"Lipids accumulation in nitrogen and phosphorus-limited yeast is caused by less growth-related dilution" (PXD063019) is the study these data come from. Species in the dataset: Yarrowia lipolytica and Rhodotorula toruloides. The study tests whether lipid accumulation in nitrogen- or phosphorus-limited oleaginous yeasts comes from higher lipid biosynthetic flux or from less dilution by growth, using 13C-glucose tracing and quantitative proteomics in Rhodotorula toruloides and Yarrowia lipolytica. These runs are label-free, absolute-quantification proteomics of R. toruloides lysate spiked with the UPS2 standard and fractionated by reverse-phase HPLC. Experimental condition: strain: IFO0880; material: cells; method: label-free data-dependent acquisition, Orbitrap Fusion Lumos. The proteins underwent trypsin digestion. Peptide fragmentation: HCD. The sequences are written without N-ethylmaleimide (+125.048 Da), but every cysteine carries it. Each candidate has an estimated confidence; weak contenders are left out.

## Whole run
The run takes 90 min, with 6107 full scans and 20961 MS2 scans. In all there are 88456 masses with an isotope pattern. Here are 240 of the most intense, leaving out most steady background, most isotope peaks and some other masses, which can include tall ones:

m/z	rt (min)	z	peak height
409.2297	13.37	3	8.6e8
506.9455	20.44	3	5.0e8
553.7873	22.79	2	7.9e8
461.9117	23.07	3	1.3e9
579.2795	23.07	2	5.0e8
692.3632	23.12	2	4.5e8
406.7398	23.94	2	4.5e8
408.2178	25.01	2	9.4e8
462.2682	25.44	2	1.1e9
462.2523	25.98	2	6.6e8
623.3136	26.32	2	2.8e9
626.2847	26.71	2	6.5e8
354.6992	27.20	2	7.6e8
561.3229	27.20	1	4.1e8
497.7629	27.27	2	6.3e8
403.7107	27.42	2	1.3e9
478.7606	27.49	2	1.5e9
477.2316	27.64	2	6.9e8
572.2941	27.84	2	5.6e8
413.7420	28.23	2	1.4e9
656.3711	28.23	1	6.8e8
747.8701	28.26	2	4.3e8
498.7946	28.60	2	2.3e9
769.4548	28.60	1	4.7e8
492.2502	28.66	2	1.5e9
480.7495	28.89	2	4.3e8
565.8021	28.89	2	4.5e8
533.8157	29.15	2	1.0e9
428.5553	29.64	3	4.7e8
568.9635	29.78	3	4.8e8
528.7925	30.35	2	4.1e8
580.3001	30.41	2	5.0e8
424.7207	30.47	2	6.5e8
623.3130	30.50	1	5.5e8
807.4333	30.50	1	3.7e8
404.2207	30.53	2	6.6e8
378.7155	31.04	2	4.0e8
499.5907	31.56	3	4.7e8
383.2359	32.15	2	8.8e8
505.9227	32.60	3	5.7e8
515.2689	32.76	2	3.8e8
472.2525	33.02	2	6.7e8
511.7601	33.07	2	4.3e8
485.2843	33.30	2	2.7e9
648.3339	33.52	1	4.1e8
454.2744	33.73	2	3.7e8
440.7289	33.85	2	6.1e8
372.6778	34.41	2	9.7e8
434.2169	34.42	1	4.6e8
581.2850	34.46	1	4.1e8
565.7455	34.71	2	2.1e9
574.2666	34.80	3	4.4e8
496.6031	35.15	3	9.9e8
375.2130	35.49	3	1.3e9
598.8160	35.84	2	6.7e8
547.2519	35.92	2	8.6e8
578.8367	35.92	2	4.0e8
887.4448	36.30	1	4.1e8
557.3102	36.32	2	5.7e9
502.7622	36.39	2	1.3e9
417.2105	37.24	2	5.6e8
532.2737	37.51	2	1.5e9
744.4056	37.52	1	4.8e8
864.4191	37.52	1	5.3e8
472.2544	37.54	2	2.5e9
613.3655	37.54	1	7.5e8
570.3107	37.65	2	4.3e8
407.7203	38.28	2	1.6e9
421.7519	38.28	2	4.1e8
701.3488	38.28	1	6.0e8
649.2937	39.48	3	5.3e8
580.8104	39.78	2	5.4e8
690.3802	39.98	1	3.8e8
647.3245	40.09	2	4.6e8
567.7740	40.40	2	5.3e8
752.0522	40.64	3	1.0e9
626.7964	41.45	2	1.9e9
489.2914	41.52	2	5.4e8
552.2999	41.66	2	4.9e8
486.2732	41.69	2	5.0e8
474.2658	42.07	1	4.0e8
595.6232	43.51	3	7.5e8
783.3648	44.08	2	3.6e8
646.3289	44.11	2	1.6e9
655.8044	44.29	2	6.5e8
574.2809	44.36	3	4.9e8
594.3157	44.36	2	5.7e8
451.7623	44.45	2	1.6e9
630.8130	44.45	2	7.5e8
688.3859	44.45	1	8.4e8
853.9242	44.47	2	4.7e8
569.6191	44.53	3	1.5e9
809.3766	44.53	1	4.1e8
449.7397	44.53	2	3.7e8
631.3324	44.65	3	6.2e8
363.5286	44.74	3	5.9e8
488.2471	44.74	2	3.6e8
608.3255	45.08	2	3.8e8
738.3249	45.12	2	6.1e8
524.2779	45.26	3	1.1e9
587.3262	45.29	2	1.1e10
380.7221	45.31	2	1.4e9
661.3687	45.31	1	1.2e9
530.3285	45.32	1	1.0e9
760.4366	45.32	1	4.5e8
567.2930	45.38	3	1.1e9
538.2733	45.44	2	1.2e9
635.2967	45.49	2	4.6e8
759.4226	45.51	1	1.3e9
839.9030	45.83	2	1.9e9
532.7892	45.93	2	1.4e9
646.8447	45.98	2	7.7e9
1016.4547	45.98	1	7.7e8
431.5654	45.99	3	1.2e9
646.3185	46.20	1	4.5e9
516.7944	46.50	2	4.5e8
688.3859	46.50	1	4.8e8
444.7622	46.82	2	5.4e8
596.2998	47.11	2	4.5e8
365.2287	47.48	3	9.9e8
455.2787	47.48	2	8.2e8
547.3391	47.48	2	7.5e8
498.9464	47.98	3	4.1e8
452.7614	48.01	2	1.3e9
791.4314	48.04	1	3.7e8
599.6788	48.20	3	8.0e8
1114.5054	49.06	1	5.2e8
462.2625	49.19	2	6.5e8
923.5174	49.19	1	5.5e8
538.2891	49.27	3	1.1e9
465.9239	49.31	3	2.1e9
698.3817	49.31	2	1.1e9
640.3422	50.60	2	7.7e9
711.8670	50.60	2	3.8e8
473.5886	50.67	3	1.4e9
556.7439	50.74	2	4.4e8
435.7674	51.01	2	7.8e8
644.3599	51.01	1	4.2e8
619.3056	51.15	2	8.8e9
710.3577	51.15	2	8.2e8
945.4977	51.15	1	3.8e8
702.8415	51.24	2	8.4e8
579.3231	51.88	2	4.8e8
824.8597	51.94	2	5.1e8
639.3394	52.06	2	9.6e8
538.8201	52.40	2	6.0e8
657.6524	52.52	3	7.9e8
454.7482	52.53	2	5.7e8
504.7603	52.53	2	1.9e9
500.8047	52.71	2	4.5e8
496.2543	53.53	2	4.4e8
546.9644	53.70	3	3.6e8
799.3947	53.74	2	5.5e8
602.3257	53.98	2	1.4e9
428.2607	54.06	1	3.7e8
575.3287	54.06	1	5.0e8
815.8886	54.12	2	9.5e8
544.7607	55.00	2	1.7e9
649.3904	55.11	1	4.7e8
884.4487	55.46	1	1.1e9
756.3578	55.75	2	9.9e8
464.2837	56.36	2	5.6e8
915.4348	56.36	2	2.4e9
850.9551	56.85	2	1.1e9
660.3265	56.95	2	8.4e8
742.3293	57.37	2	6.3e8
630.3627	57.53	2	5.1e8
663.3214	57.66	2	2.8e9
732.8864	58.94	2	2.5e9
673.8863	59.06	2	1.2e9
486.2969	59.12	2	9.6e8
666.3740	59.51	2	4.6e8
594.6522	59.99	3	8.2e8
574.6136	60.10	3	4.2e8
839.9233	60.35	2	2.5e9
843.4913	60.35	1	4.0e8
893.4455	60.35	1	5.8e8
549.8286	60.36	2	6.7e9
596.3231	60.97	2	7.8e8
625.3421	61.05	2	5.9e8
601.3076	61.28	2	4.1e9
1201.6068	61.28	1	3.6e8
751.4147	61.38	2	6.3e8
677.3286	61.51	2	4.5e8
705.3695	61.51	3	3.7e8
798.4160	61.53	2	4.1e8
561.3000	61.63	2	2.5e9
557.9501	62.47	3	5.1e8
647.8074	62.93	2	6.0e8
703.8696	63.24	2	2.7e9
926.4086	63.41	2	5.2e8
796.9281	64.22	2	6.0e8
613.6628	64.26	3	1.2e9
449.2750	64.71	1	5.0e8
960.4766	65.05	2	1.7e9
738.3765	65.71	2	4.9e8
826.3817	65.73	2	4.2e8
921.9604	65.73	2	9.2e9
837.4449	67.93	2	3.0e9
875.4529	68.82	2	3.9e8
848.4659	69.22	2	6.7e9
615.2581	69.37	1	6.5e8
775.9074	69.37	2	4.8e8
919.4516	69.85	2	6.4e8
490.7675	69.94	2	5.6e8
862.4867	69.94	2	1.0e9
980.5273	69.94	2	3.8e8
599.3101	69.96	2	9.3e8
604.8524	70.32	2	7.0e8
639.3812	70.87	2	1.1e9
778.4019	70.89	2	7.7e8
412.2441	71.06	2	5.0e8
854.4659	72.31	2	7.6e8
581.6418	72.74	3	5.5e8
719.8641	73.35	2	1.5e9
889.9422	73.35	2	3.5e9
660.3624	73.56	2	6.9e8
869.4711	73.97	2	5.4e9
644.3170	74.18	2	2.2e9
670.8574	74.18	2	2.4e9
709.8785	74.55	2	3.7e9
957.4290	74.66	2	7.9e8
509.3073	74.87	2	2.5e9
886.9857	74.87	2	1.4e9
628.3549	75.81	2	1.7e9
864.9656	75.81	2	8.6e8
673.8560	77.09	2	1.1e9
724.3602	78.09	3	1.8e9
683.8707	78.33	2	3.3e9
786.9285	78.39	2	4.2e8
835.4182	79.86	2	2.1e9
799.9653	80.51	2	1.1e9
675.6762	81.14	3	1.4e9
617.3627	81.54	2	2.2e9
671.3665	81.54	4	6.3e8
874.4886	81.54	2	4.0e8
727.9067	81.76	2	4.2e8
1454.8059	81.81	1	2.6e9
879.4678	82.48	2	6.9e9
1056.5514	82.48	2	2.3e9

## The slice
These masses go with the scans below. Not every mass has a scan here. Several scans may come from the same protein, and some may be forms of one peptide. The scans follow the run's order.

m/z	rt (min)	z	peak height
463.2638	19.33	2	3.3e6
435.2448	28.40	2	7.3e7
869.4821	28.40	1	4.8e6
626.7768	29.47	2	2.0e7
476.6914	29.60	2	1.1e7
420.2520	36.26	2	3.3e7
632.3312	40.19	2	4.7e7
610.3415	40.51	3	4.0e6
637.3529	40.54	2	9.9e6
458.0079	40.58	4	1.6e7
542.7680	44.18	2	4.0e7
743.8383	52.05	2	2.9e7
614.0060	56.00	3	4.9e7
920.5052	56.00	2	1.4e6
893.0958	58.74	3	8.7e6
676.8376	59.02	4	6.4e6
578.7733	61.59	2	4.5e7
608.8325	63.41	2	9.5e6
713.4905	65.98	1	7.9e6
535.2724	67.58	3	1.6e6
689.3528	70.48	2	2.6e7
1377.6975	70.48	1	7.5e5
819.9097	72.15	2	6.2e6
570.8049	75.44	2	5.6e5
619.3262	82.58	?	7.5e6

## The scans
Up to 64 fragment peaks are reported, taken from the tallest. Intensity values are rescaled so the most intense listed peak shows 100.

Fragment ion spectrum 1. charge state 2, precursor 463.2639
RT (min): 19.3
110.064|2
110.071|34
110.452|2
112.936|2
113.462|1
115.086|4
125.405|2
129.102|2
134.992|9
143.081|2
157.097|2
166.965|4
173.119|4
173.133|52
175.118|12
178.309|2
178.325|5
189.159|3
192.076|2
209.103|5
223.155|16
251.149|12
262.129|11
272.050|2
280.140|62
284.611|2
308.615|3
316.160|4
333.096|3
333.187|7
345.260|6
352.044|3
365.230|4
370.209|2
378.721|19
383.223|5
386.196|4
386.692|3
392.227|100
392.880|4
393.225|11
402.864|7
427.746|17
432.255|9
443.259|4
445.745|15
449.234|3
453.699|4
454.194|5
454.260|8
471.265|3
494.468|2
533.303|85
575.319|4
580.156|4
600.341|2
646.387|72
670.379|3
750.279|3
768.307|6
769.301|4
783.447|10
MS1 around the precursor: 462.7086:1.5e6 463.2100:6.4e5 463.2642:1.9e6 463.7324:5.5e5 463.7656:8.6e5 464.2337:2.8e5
Peptide call: AAHITVGTR 95%
Assigned peaks:
110.064|2 = unknown
110.071|34 = immonium H
110.452|2 = unknown
112.936|2 = unknown
113.462|1 = unknown
115.086|4 = a2
125.405|2 = unknown
129.102|2 = int. VG-CO
134.992|9 = unknown
143.081|2 = b2
157.097|2 = int. VG
166.965|4 = unknown
173.119|4 = unknown
173.133|52 = unknown
175.118|12 = y1
178.309|2 = unknown
178.325|5 = unknown
189.159|3 = unknown
192.076|2 = unknown
209.103|5 = int. AH
223.155|16 = int. HI-CO
251.149|12 = int. HI
262.129|11 = b3-H2O
272.050|2 = unknown
280.140|62 = b3
284.611|2 = unknown
308.615|3 = unknown
316.160|4 = y3-NH3
333.096|3 = unknown
333.187|7 = y3
345.260|6 = unknown
352.044|3 = unknown
365.230|4 = a4
370.209|2 = unknown
378.721|19 = unknown
383.223|5 = y7-H2O²⁺
386.196|4 = unknown
386.692|3 = unknown
392.227|100 = y7²⁺
392.880|4 = unknown
393.225|11 = b4
402.864|7 = unknown
427.746|17 = y8²⁺
432.255|9 = y4
443.259|4 = unknown
445.745|15 = unknown
449.234|3 = unknown
453.699|4 = unknown
454.194|5 = unknown
454.260|8 = prec-H2O²⁺
471.265|3 = unknown
494.468|2 = unknown
533.303|85 = y5
575.319|4 = unknown
580.156|4 = unknown
600.341|2 = unknown
646.387|72 = y6
670.379|3 = unknown
750.279|3 = unknown
768.307|6 = unknown
769.301|4 = unknown
783.447|10 = y7

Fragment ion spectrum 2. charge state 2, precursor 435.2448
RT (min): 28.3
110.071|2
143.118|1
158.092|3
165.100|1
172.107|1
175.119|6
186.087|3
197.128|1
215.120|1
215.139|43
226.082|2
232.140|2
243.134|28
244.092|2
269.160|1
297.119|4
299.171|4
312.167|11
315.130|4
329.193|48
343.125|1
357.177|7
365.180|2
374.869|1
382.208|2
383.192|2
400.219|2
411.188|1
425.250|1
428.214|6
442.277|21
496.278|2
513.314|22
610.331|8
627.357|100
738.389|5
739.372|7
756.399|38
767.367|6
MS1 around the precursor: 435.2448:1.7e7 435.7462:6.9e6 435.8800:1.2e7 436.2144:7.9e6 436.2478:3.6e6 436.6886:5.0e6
Peptide call: IENALPGR 99%
Assigned peaks:
110.071|2 = unknown
143.118|1 = unknown
158.092|3 = y1-NH3
165.100|1 = unknown
172.107|1 = unknown
175.119|6 = y1
186.087|3 = int. NA
197.128|1 = unknown
215.120|1 = unknown
215.139|43 = a2
226.082|2 = int. EN-H2O
232.140|2 = y2
243.134|28 = b2
244.092|2 = int. EN
269.160|1 = unknown
297.119|4 = int. ENA-H2O
299.171|4 = int. NAL
312.167|11 = y3-NH3
315.130|4 = int. ENA
329.193|48 = y3
343.125|1 = unknown
357.177|7 = b3
365.180|2 = unknown
374.869|1 = unknown
382.208|2 = unknown
383.192|2 = unknown
400.219|2 = a4
411.188|1 = b4-NH3
425.250|1 = y4-NH3
428.214|6 = b4
442.277|21 = y4
496.278|2 = unknown
513.314|22 = y5
610.331|8 = y6-NH3
627.357|100 = y6
738.389|5 = y7-H2O
739.372|7 = y7-NH3
756.399|38 = y7
767.367|6 = unknown

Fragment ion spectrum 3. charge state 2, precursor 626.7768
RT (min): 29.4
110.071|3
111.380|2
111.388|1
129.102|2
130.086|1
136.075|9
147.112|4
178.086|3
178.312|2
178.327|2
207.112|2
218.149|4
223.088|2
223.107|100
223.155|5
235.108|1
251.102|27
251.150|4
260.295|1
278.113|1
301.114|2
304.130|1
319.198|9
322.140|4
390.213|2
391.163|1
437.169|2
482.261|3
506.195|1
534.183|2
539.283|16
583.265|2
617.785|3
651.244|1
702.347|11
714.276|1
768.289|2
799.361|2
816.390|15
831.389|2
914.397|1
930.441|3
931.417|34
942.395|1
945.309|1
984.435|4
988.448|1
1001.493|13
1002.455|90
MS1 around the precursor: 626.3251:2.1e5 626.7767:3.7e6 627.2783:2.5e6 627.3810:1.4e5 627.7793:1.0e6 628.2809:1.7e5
Peptide call: unassigned

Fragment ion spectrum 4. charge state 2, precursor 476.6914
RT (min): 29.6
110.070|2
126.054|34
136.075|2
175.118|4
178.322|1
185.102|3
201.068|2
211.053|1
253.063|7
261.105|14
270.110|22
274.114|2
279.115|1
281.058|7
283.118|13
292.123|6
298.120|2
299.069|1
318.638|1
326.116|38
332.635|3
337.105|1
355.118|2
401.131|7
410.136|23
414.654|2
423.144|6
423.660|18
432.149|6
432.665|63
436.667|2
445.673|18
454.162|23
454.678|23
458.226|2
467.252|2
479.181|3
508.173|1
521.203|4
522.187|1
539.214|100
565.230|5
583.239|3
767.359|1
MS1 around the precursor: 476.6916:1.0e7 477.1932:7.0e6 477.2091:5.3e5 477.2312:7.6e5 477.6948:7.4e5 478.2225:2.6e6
Peptide call: unassigned

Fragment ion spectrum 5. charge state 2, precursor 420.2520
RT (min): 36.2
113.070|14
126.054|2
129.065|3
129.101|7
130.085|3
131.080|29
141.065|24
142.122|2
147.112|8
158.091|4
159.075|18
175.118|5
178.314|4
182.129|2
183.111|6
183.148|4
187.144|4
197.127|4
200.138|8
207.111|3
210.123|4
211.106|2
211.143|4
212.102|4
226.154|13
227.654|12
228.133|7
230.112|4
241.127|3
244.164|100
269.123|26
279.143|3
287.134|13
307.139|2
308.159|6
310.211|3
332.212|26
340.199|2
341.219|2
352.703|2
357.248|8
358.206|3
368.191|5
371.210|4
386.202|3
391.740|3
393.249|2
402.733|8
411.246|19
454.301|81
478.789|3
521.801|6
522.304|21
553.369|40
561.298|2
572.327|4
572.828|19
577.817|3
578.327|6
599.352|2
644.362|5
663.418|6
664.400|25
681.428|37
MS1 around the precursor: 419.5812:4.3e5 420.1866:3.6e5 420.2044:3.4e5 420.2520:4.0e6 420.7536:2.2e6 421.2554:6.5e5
Peptide call: GTQVPLPK 99%
Assigned peaks:
113.070|14 = unknown
126.054|2 = unknown
129.065|3 = unknown
129.101|7 = y1-H2O
130.085|3 = y1-NH3
131.080|29 = a2
141.065|24 = b2-H2O
142.122|2 = unknown
147.112|8 = y1
158.091|4 = unknown
159.075|18 = b2
175.118|5 = unknown
178.314|4 = unknown
182.129|2 = unknown
183.111|6 = unknown
183.148|4 = int. PL-CO
187.144|4 = unknown
197.127|4 = int. VP
200.138|8 = int. QV-CO
207.111|3 = unknown
210.123|4 = unknown
211.106|2 = unknown
211.143|4 = int. PL
212.102|4 = int. TQ-H2O
226.154|13 = y2-H2O
227.654|12 = y4²⁺
228.133|7 = int. QV
230.112|4 = int. TQ
241.127|3 = unknown
244.164|100 = y2
269.123|26 = b3-H2O
279.143|3 = unknown
287.134|13 = b3
307.139|2 = unknown
308.159|6 = unknown
310.211|3 = int. VPL
332.212|26 = unknown
340.199|2 = unknown
341.219|2 = y6²⁺
352.703|2 = unknown
357.248|8 = y3
358.206|3 = a4
368.191|5 = b4-H2O
371.210|4 = unknown
386.202|3 = b4
391.740|3 = y7²⁺
393.249|2 = unknown
402.733|8 = unknown
411.246|19 = prec-H2O²⁺
454.301|81 = y4
478.789|3 = unknown
521.801|6 = unknown
522.304|21 = unknown
553.369|40 = y5
561.298|2 = unknown
572.327|4 = unknown
572.828|19 = unknown
577.817|3 = unknown
578.327|6 = b6-H2O
599.352|2 = unknown
644.362|5 = unknown
663.418|6 = unknown
664.400|25 = y6-NH3
681.428|37 = y6

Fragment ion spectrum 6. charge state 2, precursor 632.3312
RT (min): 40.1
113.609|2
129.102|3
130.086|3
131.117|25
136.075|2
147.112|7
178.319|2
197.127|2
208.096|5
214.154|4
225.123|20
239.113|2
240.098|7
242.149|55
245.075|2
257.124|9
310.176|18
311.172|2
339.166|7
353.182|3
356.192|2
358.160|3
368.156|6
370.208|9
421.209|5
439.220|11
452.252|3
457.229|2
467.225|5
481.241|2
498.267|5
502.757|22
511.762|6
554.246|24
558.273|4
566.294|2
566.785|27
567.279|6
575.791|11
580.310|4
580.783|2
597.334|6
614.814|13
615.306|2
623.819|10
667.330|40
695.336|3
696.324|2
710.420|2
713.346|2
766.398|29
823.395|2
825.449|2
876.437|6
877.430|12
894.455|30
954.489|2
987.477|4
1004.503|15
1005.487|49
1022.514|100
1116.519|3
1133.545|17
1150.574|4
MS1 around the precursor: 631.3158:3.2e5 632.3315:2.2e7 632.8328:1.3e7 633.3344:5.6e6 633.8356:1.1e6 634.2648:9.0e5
Peptide call: LQQQVLDEYK 99%
Assigned peaks:
113.609|2 = unknown
129.102|3 = y1-H2O
130.086|3 = y1-NH3
131.117|25 = unknown
136.075|2 = immonium Y
147.112|7 = y1
178.319|2 = unknown
197.127|2 = unknown
208.096|5 = unknown
214.154|4 = a2
225.123|20 = b2-NH3
239.113|2 = unknown
240.098|7 = unknown
242.149|55 = b2
245.075|2 = int. DE
257.124|9 = int. QQ
310.176|18 = y2
311.172|2 = unknown
339.166|7 = unknown
353.182|3 = b3-NH3
356.192|2 = int. QQV
358.160|3 = int. LDE
368.156|6 = unknown
370.208|9 = b3
421.209|5 = y3-H2O
439.220|11 = y3
452.252|3 = unknown
457.229|2 = int. VLDE
467.225|5 = unknown
481.241|2 = b4-NH3
498.267|5 = b4
502.757|22 = y8-H2O²⁺
511.762|6 = y8²⁺
554.246|24 = y4
558.273|4 = unknown
566.294|2 = unknown
566.785|27 = y9-H2O²⁺
567.279|6 = y9-NH3²⁺
575.791|11 = y9²⁺
580.310|4 = b5-NH3
580.783|2 = unknown
597.334|6 = b5
614.814|13 = unknown
615.306|2 = unknown
623.819|10 = prec-NH3²⁺
667.330|40 = y5
695.336|3 = unknown
696.324|2 = unknown
710.420|2 = b6
713.346|2 = unknown
766.398|29 = y6
823.395|2 = unknown
825.449|2 = b7
876.437|6 = unknown
877.430|12 = y7-NH3
894.455|30 = y7
954.489|2 = b8
987.477|4 = unknown
1004.503|15 = y8-H2O
1005.487|49 = y8-NH3
1022.514|100 = y8
1116.519|3 = unknown
1133.545|17 = y9-NH3
1150.574|4 = y9

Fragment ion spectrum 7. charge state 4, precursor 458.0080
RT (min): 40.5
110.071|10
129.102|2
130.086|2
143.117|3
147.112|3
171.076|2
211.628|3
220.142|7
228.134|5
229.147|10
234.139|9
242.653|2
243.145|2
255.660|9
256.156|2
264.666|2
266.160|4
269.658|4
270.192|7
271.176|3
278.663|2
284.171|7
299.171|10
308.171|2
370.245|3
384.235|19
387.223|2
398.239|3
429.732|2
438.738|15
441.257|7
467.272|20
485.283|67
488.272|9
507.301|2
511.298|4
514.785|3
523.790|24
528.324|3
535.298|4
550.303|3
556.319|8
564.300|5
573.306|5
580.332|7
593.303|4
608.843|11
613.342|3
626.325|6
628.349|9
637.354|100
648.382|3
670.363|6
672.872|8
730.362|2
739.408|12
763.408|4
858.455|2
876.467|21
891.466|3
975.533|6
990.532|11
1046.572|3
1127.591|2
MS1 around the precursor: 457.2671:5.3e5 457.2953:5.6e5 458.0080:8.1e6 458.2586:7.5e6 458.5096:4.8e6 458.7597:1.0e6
Peptide call: RLNTAGGLAVHLDQVHK 99%
Assigned peaks:
110.071|10 = immonium H
129.102|2 = y1-H2O
130.086|2 = y1-NH3
143.117|3 = unknown
147.112|3 = y1
171.076|2 = unknown
211.628|3 = unknown
220.142|7 = unknown
228.134|5 = int. LN
229.147|10 = unknown
234.139|9 = b4-H2O²⁺
242.653|2 = unknown
243.145|2 = b4²⁺
255.660|9 = unknown
256.156|2 = y4²⁺
264.666|2 = unknown
266.160|4 = y2-H2O
269.658|4 = b5-H2O²⁺
270.192|7 = b2
271.176|3 = unknown
278.663|2 = b5²⁺
284.171|7 = y2
299.171|10 = int. AGGL
308.171|2 = int. AVH
370.245|3 = unknown
384.235|19 = b3
387.223|2 = y10³⁺
398.239|3 = unknown
429.732|2 = y7-H2O²⁺
438.738|15 = y7²⁺
441.257|7 = unknown
467.272|20 = b4-H2O
485.283|67 = b4
488.272|9 = y8²⁺
507.301|2 = unknown
511.298|4 = y4
514.785|3 = y9-H2O²⁺
523.790|24 = y9²⁺
528.324|3 = a5
535.298|4 = unknown
550.303|3 = unknown
556.319|8 = b5
564.300|5 = unknown
573.306|5 = unknown
580.332|7 = y10²⁺
593.303|4 = unknown
608.843|11 = y11²⁺
613.342|3 = b6
626.325|6 = y5
628.349|9 = y12-H2O²⁺
637.354|100 = y12²⁺
648.382|3 = unknown
670.363|6 = b7
672.872|8 = y13²⁺
730.362|2 = unknown
739.408|12 = y6
763.408|4 = unknown
858.455|2 = y7-H2O
876.467|21 = y7
891.466|3 = unknown
975.533|6 = y8
990.532|11 = unknown
1046.572|3 = y9
1127.591|2 = unknown

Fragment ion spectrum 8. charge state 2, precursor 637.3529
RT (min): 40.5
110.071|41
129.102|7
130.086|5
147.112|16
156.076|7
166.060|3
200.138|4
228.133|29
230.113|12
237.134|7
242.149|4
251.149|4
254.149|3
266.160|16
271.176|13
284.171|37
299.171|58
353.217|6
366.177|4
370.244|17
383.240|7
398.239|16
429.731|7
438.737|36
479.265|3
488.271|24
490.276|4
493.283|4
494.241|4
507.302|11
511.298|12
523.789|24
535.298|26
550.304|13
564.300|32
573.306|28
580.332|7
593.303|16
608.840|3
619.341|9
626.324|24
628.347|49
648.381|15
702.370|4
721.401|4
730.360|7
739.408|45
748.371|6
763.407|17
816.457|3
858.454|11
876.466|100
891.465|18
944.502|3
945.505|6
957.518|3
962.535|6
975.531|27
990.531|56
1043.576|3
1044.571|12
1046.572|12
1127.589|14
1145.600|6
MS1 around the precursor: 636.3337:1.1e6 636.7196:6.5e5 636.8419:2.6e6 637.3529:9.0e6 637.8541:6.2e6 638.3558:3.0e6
Compared with scan 7, the neutral mass is about 555.31 Da lighter. The peaks in common include that scan's y7, y7²⁺, y8, y8²⁺, y9, y9²⁺, y10²⁺ and y11²⁺.
Peptide call: GGLAVHLDQVHK 99%
Assigned peaks:
110.071|41 = immonium H
129.102|7 = y1-H2O
130.086|5 = y1-NH3
147.112|16 = y1
156.076|7 = unknown
166.060|3 = unknown
200.138|4 = a3
228.133|29 = b3
230.113|12 = unknown
237.134|7 = int. VH
242.149|4 = int. GLA
251.149|4 = int. HL
254.149|3 = unknown
266.160|16 = y2-H2O
271.176|13 = a4
284.171|37 = y2
299.171|58 = b4
353.217|6 = unknown
366.177|4 = int. HLD
370.244|17 = a5
383.240|7 = y3
398.239|16 = b5
429.731|7 = y7-H2O²⁺
438.737|36 = y7²⁺
479.265|3 = y8-H2O²⁺
488.271|24 = y8²⁺
490.276|4 = unknown
493.283|4 = unknown
494.241|4 = unknown
507.302|11 = a6
511.298|12 = y4
523.789|24 = y9²⁺
535.298|26 = b6
550.304|13 = unknown
564.300|32 = b11²⁺
573.306|28 = unknown
580.332|7 = y10²⁺
593.303|16 = unknown
608.840|3 = y11²⁺
619.341|9 = unknown
626.324|24 = y5
628.347|49 = prec-H2O²⁺
648.381|15 = b7
702.370|4 = unknown
721.401|4 = y6-H2O
730.360|7 = unknown
739.408|45 = y6
748.371|6 = unknown
763.407|17 = b8
816.457|3 = unknown
858.454|11 = y7-H2O
876.466|100 = y7
891.465|18 = b9
944.502|3 = unknown
945.505|6 = unknown
957.518|3 = y8-H2O
962.535|6 = a10
975.531|27 = y8
990.531|56 = b10
1043.576|3 = unknown
1044.571|12 = unknown
1046.572|12 = y9
1127.589|14 = b11
1145.600|6 = unknown

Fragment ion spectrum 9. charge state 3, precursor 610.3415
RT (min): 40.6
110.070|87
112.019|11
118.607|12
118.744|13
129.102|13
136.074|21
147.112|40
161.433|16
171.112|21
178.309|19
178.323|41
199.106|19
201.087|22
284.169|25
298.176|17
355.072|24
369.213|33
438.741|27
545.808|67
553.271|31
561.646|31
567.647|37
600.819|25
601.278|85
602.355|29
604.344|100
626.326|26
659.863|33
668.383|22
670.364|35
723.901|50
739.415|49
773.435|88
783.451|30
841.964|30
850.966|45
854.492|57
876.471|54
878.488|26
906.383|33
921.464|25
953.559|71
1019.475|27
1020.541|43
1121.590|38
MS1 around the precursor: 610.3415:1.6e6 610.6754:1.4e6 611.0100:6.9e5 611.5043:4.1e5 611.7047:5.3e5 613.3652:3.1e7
Same neutral mass as scan 7, in a different charge state and at about the same time. Recurring here: scan 7's b7, y1, y2, y5, y6, y7 and y7²⁺.
Peptide call: RLNTAGGLAVHLDQVHK 99%
Assigned peaks:
110.070|87 = immonium H
112.019|11 = unknown
118.607|12 = unknown
118.744|13 = unknown
129.102|13 = y1-H2O
136.074|21 = unknown
147.112|40 = y1
161.433|16 = unknown
171.112|21 = int. GL
178.309|19 = unknown
178.323|41 = unknown
199.106|19 = unknown
201.087|22 = unknown
284.169|25 = y2
298.176|17 = b6-H2O²⁺
355.072|24 = unknown
369.213|33 = unknown
438.741|27 = y7²⁺
545.808|67 = b11²⁺
553.271|31 = unknown
561.646|31 = unknown
567.647|37 = unknown
600.819|25 = unknown
601.278|85 = unknown
602.355|29 = b12²⁺
604.344|100 = prec-H2O³⁺
626.326|26 = y5
659.863|33 = b13²⁺
668.383|22 = unknown
670.364|35 = b7
723.901|50 = b14²⁺
739.415|49 = y6
773.435|88 = b15²⁺
783.451|30 = b8
841.964|30 = b16²⁺
850.966|45 = unknown
854.492|57 = b9
876.471|54 = y7
878.488|26 = unknown
906.383|33 = unknown
921.464|25 = unknown
953.559|71 = b10
1019.475|27 = unknown
1020.541|43 = unknown
1121.590|38 = unknown

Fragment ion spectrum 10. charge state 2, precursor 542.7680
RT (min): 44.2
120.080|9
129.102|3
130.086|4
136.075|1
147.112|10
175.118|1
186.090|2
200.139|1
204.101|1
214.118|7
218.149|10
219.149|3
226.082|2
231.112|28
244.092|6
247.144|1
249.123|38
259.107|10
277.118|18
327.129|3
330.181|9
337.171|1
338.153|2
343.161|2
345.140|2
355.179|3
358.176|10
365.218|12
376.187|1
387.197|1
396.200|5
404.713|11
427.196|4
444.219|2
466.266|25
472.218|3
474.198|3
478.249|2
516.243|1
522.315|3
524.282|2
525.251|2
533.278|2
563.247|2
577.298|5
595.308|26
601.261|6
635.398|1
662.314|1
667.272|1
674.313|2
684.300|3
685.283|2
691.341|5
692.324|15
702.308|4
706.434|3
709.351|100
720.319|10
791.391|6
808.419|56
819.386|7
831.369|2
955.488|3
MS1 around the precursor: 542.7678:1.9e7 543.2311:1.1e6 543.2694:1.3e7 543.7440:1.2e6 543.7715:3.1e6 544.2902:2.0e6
Peptide call: EFVNETFAK 99%
Assigned peaks:
120.080|9 = immonium F
129.102|3 = y1-H2O
130.086|4 = y1-NH3
136.075|1 = unknown
147.112|10 = y1
175.118|1 = unknown
186.090|2 = unknown
200.139|1 = y2-H2O
204.101|1 = unknown
214.118|7 = int. VN
218.149|10 = y2
219.149|3 = int. FV-CO
226.082|2 = int. NE-H2O
231.112|28 = unknown
244.092|6 = int. NE
247.144|1 = int. FV
249.123|38 = a2
259.107|10 = b2-H2O
277.118|18 = b2
327.129|3 = int. NET-H2O
330.181|9 = unknown
337.171|1 = unknown
338.153|2 = unknown
343.161|2 = int. VNE
345.140|2 = int. NET
355.179|3 = y6²⁺
358.176|10 = b3-H2O
365.218|12 = y3
376.187|1 = b3
387.197|1 = unknown
396.200|5 = y7-NH3²⁺
404.713|11 = y7²⁺
427.196|4 = unknown
444.219|2 = unknown
466.266|25 = y4
472.218|3 = b4-H2O
474.198|3 = unknown
478.249|2 = y8²⁺
516.243|1 = unknown
522.315|3 = unknown
524.282|2 = unknown
525.251|2 = unknown
533.278|2 = unknown
563.247|2 = unknown
577.298|5 = y5-H2O
595.308|26 = y5
601.261|6 = b5-H2O
635.398|1 = unknown
662.314|1 = unknown
667.272|1 = unknown
674.313|2 = unknown
684.300|3 = unknown
685.283|2 = unknown
691.341|5 = y6-H2O
692.324|15 = y6-NH3
702.308|4 = b6-H2O
706.434|3 = unknown
709.351|100 = y6
720.319|10 = b6
791.391|6 = y7-NH3
808.419|56 = y7
819.386|7 = unknown
831.369|2 = unknown
955.488|3 = y8

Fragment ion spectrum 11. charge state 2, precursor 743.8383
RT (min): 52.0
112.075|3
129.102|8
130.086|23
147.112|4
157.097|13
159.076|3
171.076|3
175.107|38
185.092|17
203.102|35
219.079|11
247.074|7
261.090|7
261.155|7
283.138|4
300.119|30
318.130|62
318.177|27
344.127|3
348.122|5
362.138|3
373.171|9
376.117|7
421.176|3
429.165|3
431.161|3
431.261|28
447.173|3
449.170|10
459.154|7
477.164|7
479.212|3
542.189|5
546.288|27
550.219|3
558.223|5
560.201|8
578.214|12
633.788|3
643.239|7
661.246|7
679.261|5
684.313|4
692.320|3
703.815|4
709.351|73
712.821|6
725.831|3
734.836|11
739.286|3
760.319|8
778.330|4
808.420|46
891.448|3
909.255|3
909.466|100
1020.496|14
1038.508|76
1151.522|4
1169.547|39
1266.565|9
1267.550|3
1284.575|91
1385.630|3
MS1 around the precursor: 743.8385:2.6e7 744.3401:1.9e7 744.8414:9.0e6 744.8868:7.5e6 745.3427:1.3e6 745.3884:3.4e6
Peptide call: TTDMETVYDLGNK 99%
Assigned peaks:
112.075|3 = unknown
129.102|8 = y1-H2O
130.086|23 = y1-NH3
147.112|4 = y1
157.097|13 = unknown
159.076|3 = unknown
171.076|3 = unknown
175.107|38 = a2
185.092|17 = b2-H2O
203.102|35 = b2
219.079|11 = int. DM-CO
247.074|7 = int. DM
261.090|7 = int. ME
261.155|7 = y2
283.138|4 = unknown
300.119|30 = b3-H2O
318.130|62 = b3
318.177|27 = y3
344.127|3 = int. MET-H2O
348.122|5 = int. TDM
362.138|3 = int. MET
373.171|9 = unknown
376.117|7 = int. DME
421.176|3 = a4
429.165|3 = unknown
431.161|3 = b4-H2O
431.261|28 = y4
447.173|3 = unknown
449.170|10 = b4
459.154|7 = unknown
477.164|7 = int. TDME
479.212|3 = int. TVYD
542.189|5 = unknown
546.288|27 = y5
550.219|3 = a5
558.223|5 = unknown
560.201|8 = b5-H2O
578.214|12 = b5
633.788|3 = y11-H2O²⁺
643.239|7 = unknown
661.246|7 = b6-H2O
679.261|5 = b6
684.313|4 = y12-H2O²⁺
692.320|3 = y6-NH3
703.815|4 = unknown
709.351|73 = y6
712.821|6 = unknown
725.831|3 = unknown
734.836|11 = prec-H2O²⁺
739.286|3 = unknown
760.319|8 = b7-H2O
778.330|4 = b7
808.420|46 = y7
891.448|3 = unknown
909.255|3 = unknown
909.466|100 = y8
1020.496|14 = y9-H2O
1038.508|76 = y9
1151.522|4 = unknown
1169.547|39 = y10
1266.565|9 = y11-H2O
1267.550|3 = y11-NH3
1284.575|91 = y11
1385.630|3 = y12

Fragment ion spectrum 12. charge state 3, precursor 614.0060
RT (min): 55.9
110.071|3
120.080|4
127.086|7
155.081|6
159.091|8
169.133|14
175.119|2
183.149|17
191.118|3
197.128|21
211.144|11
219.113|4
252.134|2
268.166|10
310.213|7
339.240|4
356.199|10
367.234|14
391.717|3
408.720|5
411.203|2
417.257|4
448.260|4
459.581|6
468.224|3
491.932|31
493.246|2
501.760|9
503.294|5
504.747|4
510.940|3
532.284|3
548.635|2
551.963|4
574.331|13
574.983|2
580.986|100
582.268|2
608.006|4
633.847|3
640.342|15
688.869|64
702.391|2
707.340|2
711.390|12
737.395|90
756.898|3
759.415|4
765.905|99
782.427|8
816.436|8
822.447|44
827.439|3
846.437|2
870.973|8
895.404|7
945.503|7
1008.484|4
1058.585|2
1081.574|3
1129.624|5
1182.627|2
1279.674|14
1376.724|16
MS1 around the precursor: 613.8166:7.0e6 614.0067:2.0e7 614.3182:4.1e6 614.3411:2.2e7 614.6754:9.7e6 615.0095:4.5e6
Peptide call: VPLGPPPTGELAHAQLSR 99%
Assigned peaks:
110.071|3 = immonium H
120.080|4 = unknown
127.086|7 = int. GP-CO
155.081|6 = int. GP
159.091|8 = unknown
169.133|14 = a2
175.119|2 = y1
183.149|17 = int. PL-CO
191.118|3 = unknown
197.128|21 = b2
211.144|11 = int. PL
219.113|4 = unknown
252.134|2 = int. GPP
268.166|10 = int. PLG
310.213|7 = b3
339.240|4 = a4
356.199|10 = y6²⁺
367.234|14 = b4
391.717|3 = y7²⁺
408.720|5 = unknown
411.203|2 = unknown
417.257|4 = unknown
448.260|4 = y8²⁺
459.581|6 = unknown
468.224|3 = unknown
491.932|31 = unknown
493.246|2 = unknown
501.760|9 = unknown
503.294|5 = y4
504.747|4 = unknown
510.940|3 = y15³⁺
532.284|3 = y10-H2O²⁺
548.635|2 = y16³⁺
551.963|4 = unknown
574.331|13 = y5
574.983|2 = unknown
580.986|100 = y17³⁺
582.268|2 = unknown
608.006|4 = prec-H2O³⁺
633.847|3 = b13²⁺
640.342|15 = y12²⁺
688.869|64 = y13²⁺
702.391|2 = unknown
707.340|2 = unknown
711.390|12 = y6
737.395|90 = y14²⁺
756.898|3 = y15-H2O²⁺
759.415|4 = unknown
765.905|99 = y15²⁺
782.427|8 = y7
816.436|8 = unknown
822.447|44 = y16²⁺
827.439|3 = unknown
846.437|2 = unknown
870.973|8 = y17²⁺
895.404|7 = unknown
945.503|7 = b10
1008.484|4 = unknown
1058.585|2 = b11
1081.574|3 = y10
1129.624|5 = b12
1182.627|2 = y11
1279.674|14 = y12
1376.724|16 = y13

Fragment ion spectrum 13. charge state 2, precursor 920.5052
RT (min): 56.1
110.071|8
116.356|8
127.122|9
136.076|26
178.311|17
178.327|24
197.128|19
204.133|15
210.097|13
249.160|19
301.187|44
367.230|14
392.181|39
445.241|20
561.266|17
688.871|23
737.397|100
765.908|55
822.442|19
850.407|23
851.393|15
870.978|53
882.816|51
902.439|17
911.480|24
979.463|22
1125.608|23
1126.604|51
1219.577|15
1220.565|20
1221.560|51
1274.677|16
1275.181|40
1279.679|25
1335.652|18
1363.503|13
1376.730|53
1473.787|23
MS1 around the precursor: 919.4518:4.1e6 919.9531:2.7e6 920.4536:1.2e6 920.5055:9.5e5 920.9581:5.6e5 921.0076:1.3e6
Same neutral mass as scan 12, at another charge and at about the same time. The peaks in common include scan 12's b4, y12, y13, y13²⁺, y14²⁺, y15²⁺, y16²⁺ and y17²⁺.
Peptide call: VPLGPPPTGELAHAQLSR 90%
Assigned peaks:
110.071|8 = immonium H
116.356|8 = unknown
127.122|9 = unknown
136.076|26 = unknown
178.311|17 = unknown
178.327|24 = unknown
197.128|19 = b2
204.133|15 = unknown
210.097|13 = unknown
249.160|19 = unknown
301.187|44 = unknown
367.230|14 = b4
392.181|39 = unknown
445.241|20 = unknown
561.266|17 = unknown
688.871|23 = y13²⁺
737.397|100 = y14²⁺
765.908|55 = y15²⁺
822.442|19 = y16²⁺
850.407|23 = unknown
851.393|15 = unknown
870.978|53 = y17²⁺
882.816|51 = unknown
902.439|17 = unknown
911.480|24 = unknown
979.463|22 = unknown
1125.608|23 = unknown
1126.604|51 = unknown
1219.577|15 = unknown
1220.565|20 = unknown
1221.560|51 = unknown
1274.677|16 = unknown
1275.181|40 = unknown
1279.679|25 = y12
1335.652|18 = unknown
1363.503|13 = unknown
1376.730|53 = y13
1473.787|23 = y14

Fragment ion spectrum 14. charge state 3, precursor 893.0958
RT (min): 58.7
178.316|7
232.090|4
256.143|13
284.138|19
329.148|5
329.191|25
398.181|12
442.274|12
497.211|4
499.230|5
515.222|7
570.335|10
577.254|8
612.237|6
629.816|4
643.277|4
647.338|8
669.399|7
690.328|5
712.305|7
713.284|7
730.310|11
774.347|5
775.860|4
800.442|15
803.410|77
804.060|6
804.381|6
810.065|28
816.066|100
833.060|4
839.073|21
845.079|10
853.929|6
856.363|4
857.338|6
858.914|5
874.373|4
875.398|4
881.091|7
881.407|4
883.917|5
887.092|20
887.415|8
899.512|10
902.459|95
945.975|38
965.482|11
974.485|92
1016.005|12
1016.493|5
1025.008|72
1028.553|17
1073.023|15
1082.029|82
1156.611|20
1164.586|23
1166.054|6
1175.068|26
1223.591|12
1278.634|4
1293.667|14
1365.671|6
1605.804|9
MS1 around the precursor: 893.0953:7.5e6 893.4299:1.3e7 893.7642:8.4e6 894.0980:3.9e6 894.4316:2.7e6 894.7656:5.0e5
Peptide call: SGSPWNTGSPTPSQHQEVMVQLPGR 99%
Assigned peaks:
178.316|7 = unknown
232.090|4 = b3
256.143|13 = int. PW-CO
284.138|19 = int. PW
329.148|5 = b4
329.191|25 = y3
398.181|12 = int. PWN
442.274|12 = y4
497.211|4 = b5-H2O
499.230|5 = int. PWNT
515.222|7 = b5
570.335|10 = y5
577.254|8 = unknown
612.237|6 = b6-NH3
629.816|4 = unknown
643.277|4 = int. PWNTGS
647.338|8 = y11²⁺
669.399|7 = y6
690.328|5 = unknown
712.305|7 = b7-H2O
713.284|7 = b7-NH3
730.310|11 = b7
774.347|5 = unknown
775.860|4 = unknown
800.442|15 = y7
803.410|77 = y14²⁺
804.060|6 = unknown
804.381|6 = unknown
810.065|28 = unknown
816.066|100 = y22³⁺
833.060|4 = unknown
839.073|21 = unknown
845.079|10 = y23³⁺
853.929|6 = y15²⁺
856.363|4 = b9-H2O
857.338|6 = b9-NH3
858.914|5 = unknown
874.373|4 = b9
875.398|4 = unknown
881.091|7 = unknown
881.407|4 = unknown
883.917|5 = unknown
887.092|20 = prec-H2O³⁺
887.415|8 = prec-NH3³⁺
899.512|10 = y8
902.459|95 = y16²⁺
945.975|38 = y17²⁺
965.482|11 = y18-H2O²⁺
974.485|92 = y18²⁺
1016.005|12 = y19-H2O²⁺
1016.493|5 = y19-NH3²⁺
1025.008|72 = y19²⁺
1028.553|17 = y9
1073.023|15 = y20-H2O²⁺
1082.029|82 = y20²⁺
1156.611|20 = y10
1164.586|23 = unknown
1166.054|6 = b22-H2O²⁺
1175.068|26 = unknown
1223.591|12 = unknown
1278.634|4 = unknown
1293.667|14 = y11
1365.671|6 = unknown
1605.804|9 = y14

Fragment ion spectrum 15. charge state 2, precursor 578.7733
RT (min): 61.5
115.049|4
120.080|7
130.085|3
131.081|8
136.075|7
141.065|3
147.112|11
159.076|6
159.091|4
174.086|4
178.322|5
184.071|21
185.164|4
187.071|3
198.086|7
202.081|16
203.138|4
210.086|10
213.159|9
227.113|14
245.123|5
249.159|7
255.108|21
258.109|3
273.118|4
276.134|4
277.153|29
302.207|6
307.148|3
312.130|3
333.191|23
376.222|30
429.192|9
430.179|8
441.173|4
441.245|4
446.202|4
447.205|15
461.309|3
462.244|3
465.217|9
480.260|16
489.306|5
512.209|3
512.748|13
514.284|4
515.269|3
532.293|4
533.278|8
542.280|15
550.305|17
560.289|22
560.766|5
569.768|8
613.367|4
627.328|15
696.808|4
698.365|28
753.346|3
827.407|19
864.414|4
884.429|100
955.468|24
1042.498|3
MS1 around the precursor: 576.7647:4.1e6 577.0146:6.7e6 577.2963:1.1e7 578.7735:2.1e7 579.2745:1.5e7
Peptide call: GGSAGEAFFWK 99%
Assigned peaks:
115.049|4 = b2
120.080|7 = immonium F
130.085|3 = y1-NH3
131.081|8 = int. SA-CO
136.075|7 = unknown
141.065|3 = int. SA-H2O
147.112|11 = y1
159.076|6 = int. SA
159.091|4 = immonium W
174.086|4 = a3
178.322|5 = unknown
184.071|21 = b3-H2O
185.164|4 = unknown
187.071|3 = int. GE
198.086|7 = unknown
202.081|16 = b3
203.138|4 = unknown
210.086|10 = unknown
213.159|9 = unknown
227.113|14 = unknown
245.123|5 = a4
249.159|7 = unknown
255.108|21 = b4-H2O
258.109|3 = int. AGE
273.118|4 = b4
276.134|4 = unknown
277.153|29 = unknown
302.207|6 = unknown
307.148|3 = unknown
312.130|3 = b5-H2O
333.191|23 = y2
376.222|30 = unknown
429.192|9 = unknown
430.179|8 = unknown
441.173|4 = b6-H2O
441.245|4 = unknown
446.202|4 = unknown
447.205|15 = unknown
461.309|3 = unknown
462.244|3 = unknown
465.217|9 = unknown
480.260|16 = y3
489.306|5 = unknown
512.209|3 = b7-H2O
512.748|13 = y9-H2O²⁺
514.284|4 = unknown
515.269|3 = unknown
532.293|4 = unknown
533.278|8 = unknown
542.280|15 = unknown
550.305|17 = unknown
560.289|22 = unknown
560.766|5 = unknown
569.768|8 = prec-H2O²⁺
613.367|4 = unknown
627.328|15 = y4
696.808|4 = unknown
698.365|28 = y5
753.346|3 = unknown
827.407|19 = y6
864.414|4 = unknown
884.429|100 = y7
955.468|24 = y8
1042.498|3 = y9

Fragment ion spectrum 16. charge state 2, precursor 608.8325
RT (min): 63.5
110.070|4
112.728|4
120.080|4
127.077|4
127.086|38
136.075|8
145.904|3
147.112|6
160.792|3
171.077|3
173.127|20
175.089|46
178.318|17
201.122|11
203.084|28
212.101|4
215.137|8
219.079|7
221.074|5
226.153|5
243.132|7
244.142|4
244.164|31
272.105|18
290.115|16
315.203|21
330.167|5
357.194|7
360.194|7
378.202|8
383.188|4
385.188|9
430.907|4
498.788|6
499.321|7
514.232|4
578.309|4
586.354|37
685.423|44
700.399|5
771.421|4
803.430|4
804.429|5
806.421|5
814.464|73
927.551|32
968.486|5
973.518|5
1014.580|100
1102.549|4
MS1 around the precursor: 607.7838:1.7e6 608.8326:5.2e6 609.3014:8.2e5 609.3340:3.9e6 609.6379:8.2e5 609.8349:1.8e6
Peptide call: AMSLEVSALAPK 99%
Assigned peaks:
110.070|4 = unknown
112.728|4 = unknown
120.080|4 = unknown
127.077|4 = unknown
127.086|38 = unknown
136.075|8 = unknown
145.904|3 = unknown
147.112|6 = y1
160.792|3 = unknown
171.077|3 = unknown
173.127|20 = int. SL-CO
175.089|46 = a2
178.318|17 = unknown
201.122|11 = int. SL
203.084|28 = b2
212.101|4 = unknown
215.137|8 = int. LE-CO
219.079|7 = int. MS
221.074|5 = unknown
226.153|5 = y2-H2O
243.132|7 = int. LE
244.142|4 = unknown
244.164|31 = y2
272.105|18 = b3-H2O
290.115|16 = b3
315.203|21 = y3
330.167|5 = int. SLE
357.194|7 = unknown
360.194|7 = unknown
378.202|8 = unknown
383.188|4 = unknown
385.188|9 = b4-H2O
430.907|4 = unknown
498.788|6 = y10-H2O²⁺
499.321|7 = y5
514.232|4 = b5-H2O
578.309|4 = unknown
586.354|37 = y6
685.423|44 = y7
700.399|5 = unknown
771.421|4 = unknown
803.430|4 = unknown
804.429|5 = unknown
806.421|5 = unknown
814.464|73 = y8
927.551|32 = y9
968.486|5 = unknown
973.518|5 = unknown
1014.580|100 = y10
1102.549|4 = unknown

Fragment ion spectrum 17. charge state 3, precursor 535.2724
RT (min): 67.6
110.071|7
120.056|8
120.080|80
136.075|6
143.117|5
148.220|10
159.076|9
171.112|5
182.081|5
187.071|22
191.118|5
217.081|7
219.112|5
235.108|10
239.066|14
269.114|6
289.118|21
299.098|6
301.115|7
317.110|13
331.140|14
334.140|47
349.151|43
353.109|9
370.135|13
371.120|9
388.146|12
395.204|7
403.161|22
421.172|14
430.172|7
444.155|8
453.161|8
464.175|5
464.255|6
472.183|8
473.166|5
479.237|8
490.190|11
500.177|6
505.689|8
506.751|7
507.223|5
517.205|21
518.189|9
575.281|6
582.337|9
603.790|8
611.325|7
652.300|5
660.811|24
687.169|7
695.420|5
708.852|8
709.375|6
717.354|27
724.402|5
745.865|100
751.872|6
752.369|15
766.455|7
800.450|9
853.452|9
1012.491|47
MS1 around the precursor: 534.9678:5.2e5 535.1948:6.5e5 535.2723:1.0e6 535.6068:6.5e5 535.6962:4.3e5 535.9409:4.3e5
Peptide call: LGLNGHPMEFLGYR 99%
Assigned peaks:
110.071|7 = immonium H
120.056|8 = unknown
120.080|80 = immonium F
136.075|6 = immonium Y
143.117|5 = a2
148.220|10 = unknown
159.076|9 = unknown
171.112|5 = b2
182.081|5 = unknown
187.071|22 = unknown
191.118|5 = unknown
217.081|7 = unknown
219.112|5 = unknown
235.108|10 = unknown
239.066|14 = unknown
269.114|6 = unknown
289.118|21 = unknown
299.098|6 = unknown
301.115|7 = unknown
317.110|13 = unknown
331.140|14 = unknown
334.140|47 = unknown
349.151|43 = unknown
353.109|9 = unknown
370.135|13 = unknown
371.120|9 = unknown
388.146|12 = unknown
395.204|7 = y3
403.161|22 = unknown
421.172|14 = unknown
430.172|7 = unknown
444.155|8 = unknown
453.161|8 = unknown
464.175|5 = unknown
464.255|6 = unknown
472.183|8 = unknown
473.166|5 = unknown
479.237|8 = unknown
490.190|11 = unknown
500.177|6 = unknown
505.689|8 = unknown
506.751|7 = y8²⁺
507.223|5 = unknown
517.205|21 = unknown
518.189|9 = unknown
575.281|6 = y9²⁺
582.337|9 = unknown
603.790|8 = y10²⁺
611.325|7 = unknown
652.300|5 = y11-NH3²⁺
660.811|24 = y11²⁺
687.169|7 = unknown
695.420|5 = unknown
708.852|8 = unknown
709.375|6 = unknown
717.354|27 = y12²⁺
724.402|5 = unknown
745.865|100 = y13²⁺
751.872|6 = unknown
752.369|15 = unknown
766.455|7 = unknown
800.450|9 = unknown
853.452|9 = unknown
1012.491|47 = y8

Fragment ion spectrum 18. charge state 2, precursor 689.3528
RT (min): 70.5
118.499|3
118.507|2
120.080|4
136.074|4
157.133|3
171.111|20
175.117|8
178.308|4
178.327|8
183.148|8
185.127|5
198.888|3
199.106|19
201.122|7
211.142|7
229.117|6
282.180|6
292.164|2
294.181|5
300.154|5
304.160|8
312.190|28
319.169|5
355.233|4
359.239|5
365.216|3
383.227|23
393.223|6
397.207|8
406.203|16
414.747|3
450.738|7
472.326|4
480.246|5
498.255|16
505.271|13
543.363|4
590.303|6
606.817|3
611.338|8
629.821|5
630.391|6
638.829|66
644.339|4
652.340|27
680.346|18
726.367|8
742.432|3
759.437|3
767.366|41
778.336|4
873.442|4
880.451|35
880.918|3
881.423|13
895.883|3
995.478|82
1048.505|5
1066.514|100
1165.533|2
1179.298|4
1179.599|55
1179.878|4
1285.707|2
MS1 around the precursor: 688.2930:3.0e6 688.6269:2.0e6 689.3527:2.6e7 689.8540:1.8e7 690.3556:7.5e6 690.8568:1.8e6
Peptide call: TPLADLDFVSGSR 99%
Assigned peaks:
118.499|3 = unknown
118.507|2 = unknown
120.080|4 = immonium F
136.074|4 = unknown
157.133|3 = int. LA-CO
171.111|20 = a2
175.117|8 = y1
178.308|4 = unknown
178.327|8 = unknown
183.148|8 = int. PL-CO
185.127|5 = int. LA
198.888|3 = unknown
199.106|19 = b2
201.122|7 = int. DL-CO
211.142|7 = int. PL
229.117|6 = int. DL
282.180|6 = int. PLA
292.164|2 = unknown
294.181|5 = b3-H2O
300.154|5 = int. LAD
304.160|8 = unknown
312.190|28 = b3
319.169|5 = y3
355.233|4 = a4
359.239|5 = unknown
365.216|3 = b4-H2O
383.227|23 = b4
393.223|6 = unknown
397.207|8 = int. PLAD
406.203|16 = y4
414.747|3 = unknown
450.738|7 = unknown
472.326|4 = unknown
480.246|5 = b5-H2O
498.255|16 = b5
505.271|13 = y5
543.363|4 = unknown
590.303|6 = y11²⁺
606.817|3 = unknown
611.338|8 = b6
629.821|5 = y12-H2O²⁺
630.391|6 = unknown
638.829|66 = y12²⁺
644.339|4 = unknown
652.340|27 = y6
680.346|18 = prec-H2O²⁺
726.367|8 = b7
742.432|3 = unknown
759.437|3 = unknown
767.366|41 = y7
778.336|4 = unknown
873.442|4 = unknown
880.451|35 = y8
880.918|3 = unknown
881.423|13 = unknown
895.883|3 = unknown
995.478|82 = y9
1048.505|5 = y10-H2O
1066.514|100 = y10
1165.533|2 = unknown
1179.298|4 = unknown
1179.599|55 = y11
1179.878|4 = unknown
1285.707|2 = unknown

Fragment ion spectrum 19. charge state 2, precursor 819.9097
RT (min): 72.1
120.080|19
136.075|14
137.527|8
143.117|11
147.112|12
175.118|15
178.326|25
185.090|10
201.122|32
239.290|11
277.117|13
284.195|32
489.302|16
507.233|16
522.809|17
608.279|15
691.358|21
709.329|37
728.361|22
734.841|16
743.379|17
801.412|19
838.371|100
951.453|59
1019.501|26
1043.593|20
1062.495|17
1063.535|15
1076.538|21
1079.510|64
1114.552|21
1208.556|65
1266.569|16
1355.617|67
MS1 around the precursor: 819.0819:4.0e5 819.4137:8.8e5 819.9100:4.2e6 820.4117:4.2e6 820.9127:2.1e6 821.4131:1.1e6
Peptide call: GLIFEQIETTSMNR 99%
Assigned peaks:
120.080|19 = immonium F
136.075|14 = unknown
137.527|8 = unknown
143.117|11 = a2
147.112|12 = unknown
175.118|15 = y1
178.326|25 = unknown
185.090|10 = unknown
201.122|32 = unknown
239.290|11 = unknown
277.117|13 = int. FE
284.195|32 = b3
489.302|16 = unknown
507.233|16 = y4
522.809|17 = unknown
608.279|15 = y5
691.358|21 = unknown
709.329|37 = y6
728.361|22 = unknown
734.841|16 = unknown
743.379|17 = unknown
801.412|19 = unknown
838.371|100 = y7
951.453|59 = y8
1019.501|26 = unknown
1043.593|20 = unknown
1062.495|17 = y9-NH3
1063.535|15 = unknown
1076.538|21 = unknown
1079.510|64 = y9
1114.552|21 = unknown
1208.556|65 = y10
1266.569|16 = unknown
1355.617|67 = y11

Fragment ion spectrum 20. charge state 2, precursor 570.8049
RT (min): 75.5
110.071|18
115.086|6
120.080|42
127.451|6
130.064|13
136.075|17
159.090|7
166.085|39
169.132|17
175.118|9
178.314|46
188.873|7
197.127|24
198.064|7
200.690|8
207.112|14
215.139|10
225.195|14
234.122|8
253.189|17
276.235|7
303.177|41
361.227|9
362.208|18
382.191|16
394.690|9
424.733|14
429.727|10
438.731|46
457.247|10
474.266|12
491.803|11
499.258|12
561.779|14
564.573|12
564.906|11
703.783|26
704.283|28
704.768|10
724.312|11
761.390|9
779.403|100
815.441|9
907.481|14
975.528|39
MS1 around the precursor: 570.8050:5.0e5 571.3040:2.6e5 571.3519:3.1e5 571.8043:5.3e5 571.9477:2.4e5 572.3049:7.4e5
Peptide call: unassigned

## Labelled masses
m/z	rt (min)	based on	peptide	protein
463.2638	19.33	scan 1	AAHITVGTR	RNA ligase (A0A0K3CKH5)
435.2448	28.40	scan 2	IENALPGR	BY PROTMAP: gi|472588383|gb|EMS25855.1| zinc finger, C2H2-type domain containing protein [Rhodosporidium toruloides NP11] gi|647396175|emb|CDR38198.1| RHTO0S03e05622g1_1 [Rhodosporidium toruloides] (A0A0K3C855)
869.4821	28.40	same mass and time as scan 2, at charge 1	IENALPGR	BY PROTMAP: gi|472588383|gb|EMS25855.1| zinc finger, C2H2-type domain containing protein [Rhodosporidium toruloides NP11] gi|647396175|emb|CDR38198.1| RHTO0S03e05622g1_1 [Rhodosporidium toruloides] (A0A0K3C855)
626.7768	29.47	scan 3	unknown	-
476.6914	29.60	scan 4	unknown	-
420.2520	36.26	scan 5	GTQVPLPK	RNA ligase (A0A0K3CKH5)
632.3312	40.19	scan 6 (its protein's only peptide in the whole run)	LQQQVLDEYK	DASH complex subunit DAD3 (A0A061BDL7) (rests on one peptide)
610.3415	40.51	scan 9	RLNTAGGLAVHLDQVHK	BY PROTMAP: gi|472588383|gb|EMS25855.1| zinc finger, C2H2-type domain containing protein [Rhodosporidium toruloides NP11] gi|647396175|emb|CDR38198.1| RHTO0S03e05622g1_1 [Rhodosporidium toruloides] (A0A0K3C855)
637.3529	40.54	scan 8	GGLAVHLDQVHK	BY PROTMAP: gi|472588383|gb|EMS25855.1| zinc finger, C2H2-type domain containing protein [Rhodosporidium toruloides NP11] gi|647396175|emb|CDR38198.1| RHTO0S03e05622g1_1 [Rhodosporidium toruloides] (A0A0K3C855)
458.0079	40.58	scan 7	RLNTAGGLAVHLDQVHK	BY PROTMAP: gi|472588383|gb|EMS25855.1| zinc finger, C2H2-type domain containing protein [Rhodosporidium toruloides NP11] gi|647396175|emb|CDR38198.1| RHTO0S03e05622g1_1 [Rhodosporidium toruloides] (A0A0K3C855)
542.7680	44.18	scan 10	EFVNETFAK	RHTO0S04e06040g1_1 (A0A061APS7)
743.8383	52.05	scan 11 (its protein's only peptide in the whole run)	TTDMETVYDLGNK	RuvB-like helicase 2 (A0A511K9I9) (rests on one peptide)
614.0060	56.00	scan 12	VPLGPPPTGELAHAQLSR	RHTO0S13e00870g1_1 (A0A061BBM5)
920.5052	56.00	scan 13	VPLGPPPTGELAHAQLSR	RHTO0S13e00870g1_1 (A0A061BBM5)
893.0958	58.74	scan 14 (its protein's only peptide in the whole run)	SGSPWNTGSPTPSQHQEVMVQLPGR	FGENESH: predicted gene_13.97 protein (A0A0K3CT62) (rests on one peptide)
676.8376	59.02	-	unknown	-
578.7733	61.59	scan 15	GGSAGEAFFWK	RNA ligase (A0A0K3CKH5)
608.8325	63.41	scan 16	AMSLEVSALAPK	RNA ligase (A0A0K3CKH5)
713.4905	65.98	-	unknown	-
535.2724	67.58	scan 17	LGLNGHPMEFLGYR	RHTO0S04e06040g1_1 (A0A061APS7)
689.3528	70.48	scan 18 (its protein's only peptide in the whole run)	TPLADLDFVSGSR	BY PROTMAP: gi|472586065|gb|EMS23607.1| amino acid transmembrane transporter [Rhodosporidium toruloides NP11] gi|647395531|emb|CDR37014.1| RHTO0S02e09758g1_1 [Rhodosporidium toruloides] (A0A0K3C6N8) (rests on one peptide)
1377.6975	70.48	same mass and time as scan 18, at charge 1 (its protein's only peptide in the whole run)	TPLADLDFVSGSR	BY PROTMAP: gi|472586065|gb|EMS23607.1| amino acid transmembrane transporter [Rhodosporidium toruloides NP11] gi|647395531|emb|CDR37014.1| RHTO0S02e09758g1_1 [Rhodosporidium toruloides] (A0A0K3C6N8) (rests on one peptide)
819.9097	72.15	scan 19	GLIFEQIETTSMNR	RHTO0S13e00870g1_1 (A0A061BBM5)
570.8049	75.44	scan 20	unknown	-
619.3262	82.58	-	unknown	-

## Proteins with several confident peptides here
- Scans 1, 5, 15 and 16: 4 peptides of RNA ligase (FGENESH: predicted gene_10.141, A0A0K3CKH5). These scans cover residues 365-375, 669-676, 816-827 and 845-853 of its 900 residues.
- Scans 2, 7, 8 and 9: 3 peptides of BY PROTMAP: gi|472588383|gb|EMS25855.1| zinc finger, C2H2-type domain containing protein [Rhodosporidium toruloides NP11] gi|647396175|emb|CDR38198.1| RHTO0S03e05622g1_1 [Rhodosporidium toruloides] (FGENESH: predicted gene_1.638, A0A0K3C855). These scans cover residues 47-63 and 69-76 of its 428 residues.
- Scans 10 and 17: 2 peptides of RHTO0S04e06040g1_1 (RHTO0S_04e06040g, A0A061APS7). These scans cover residues 12-20 and 259-272 of its 425 residues.
- Scans 12, 13 and 19: 2 peptides of RHTO0S13e00870g1_1 (RHTO0S_13e00870g, A0A061BBM5). These scans cover residues 390-407 and 616-629 of its 816 residues.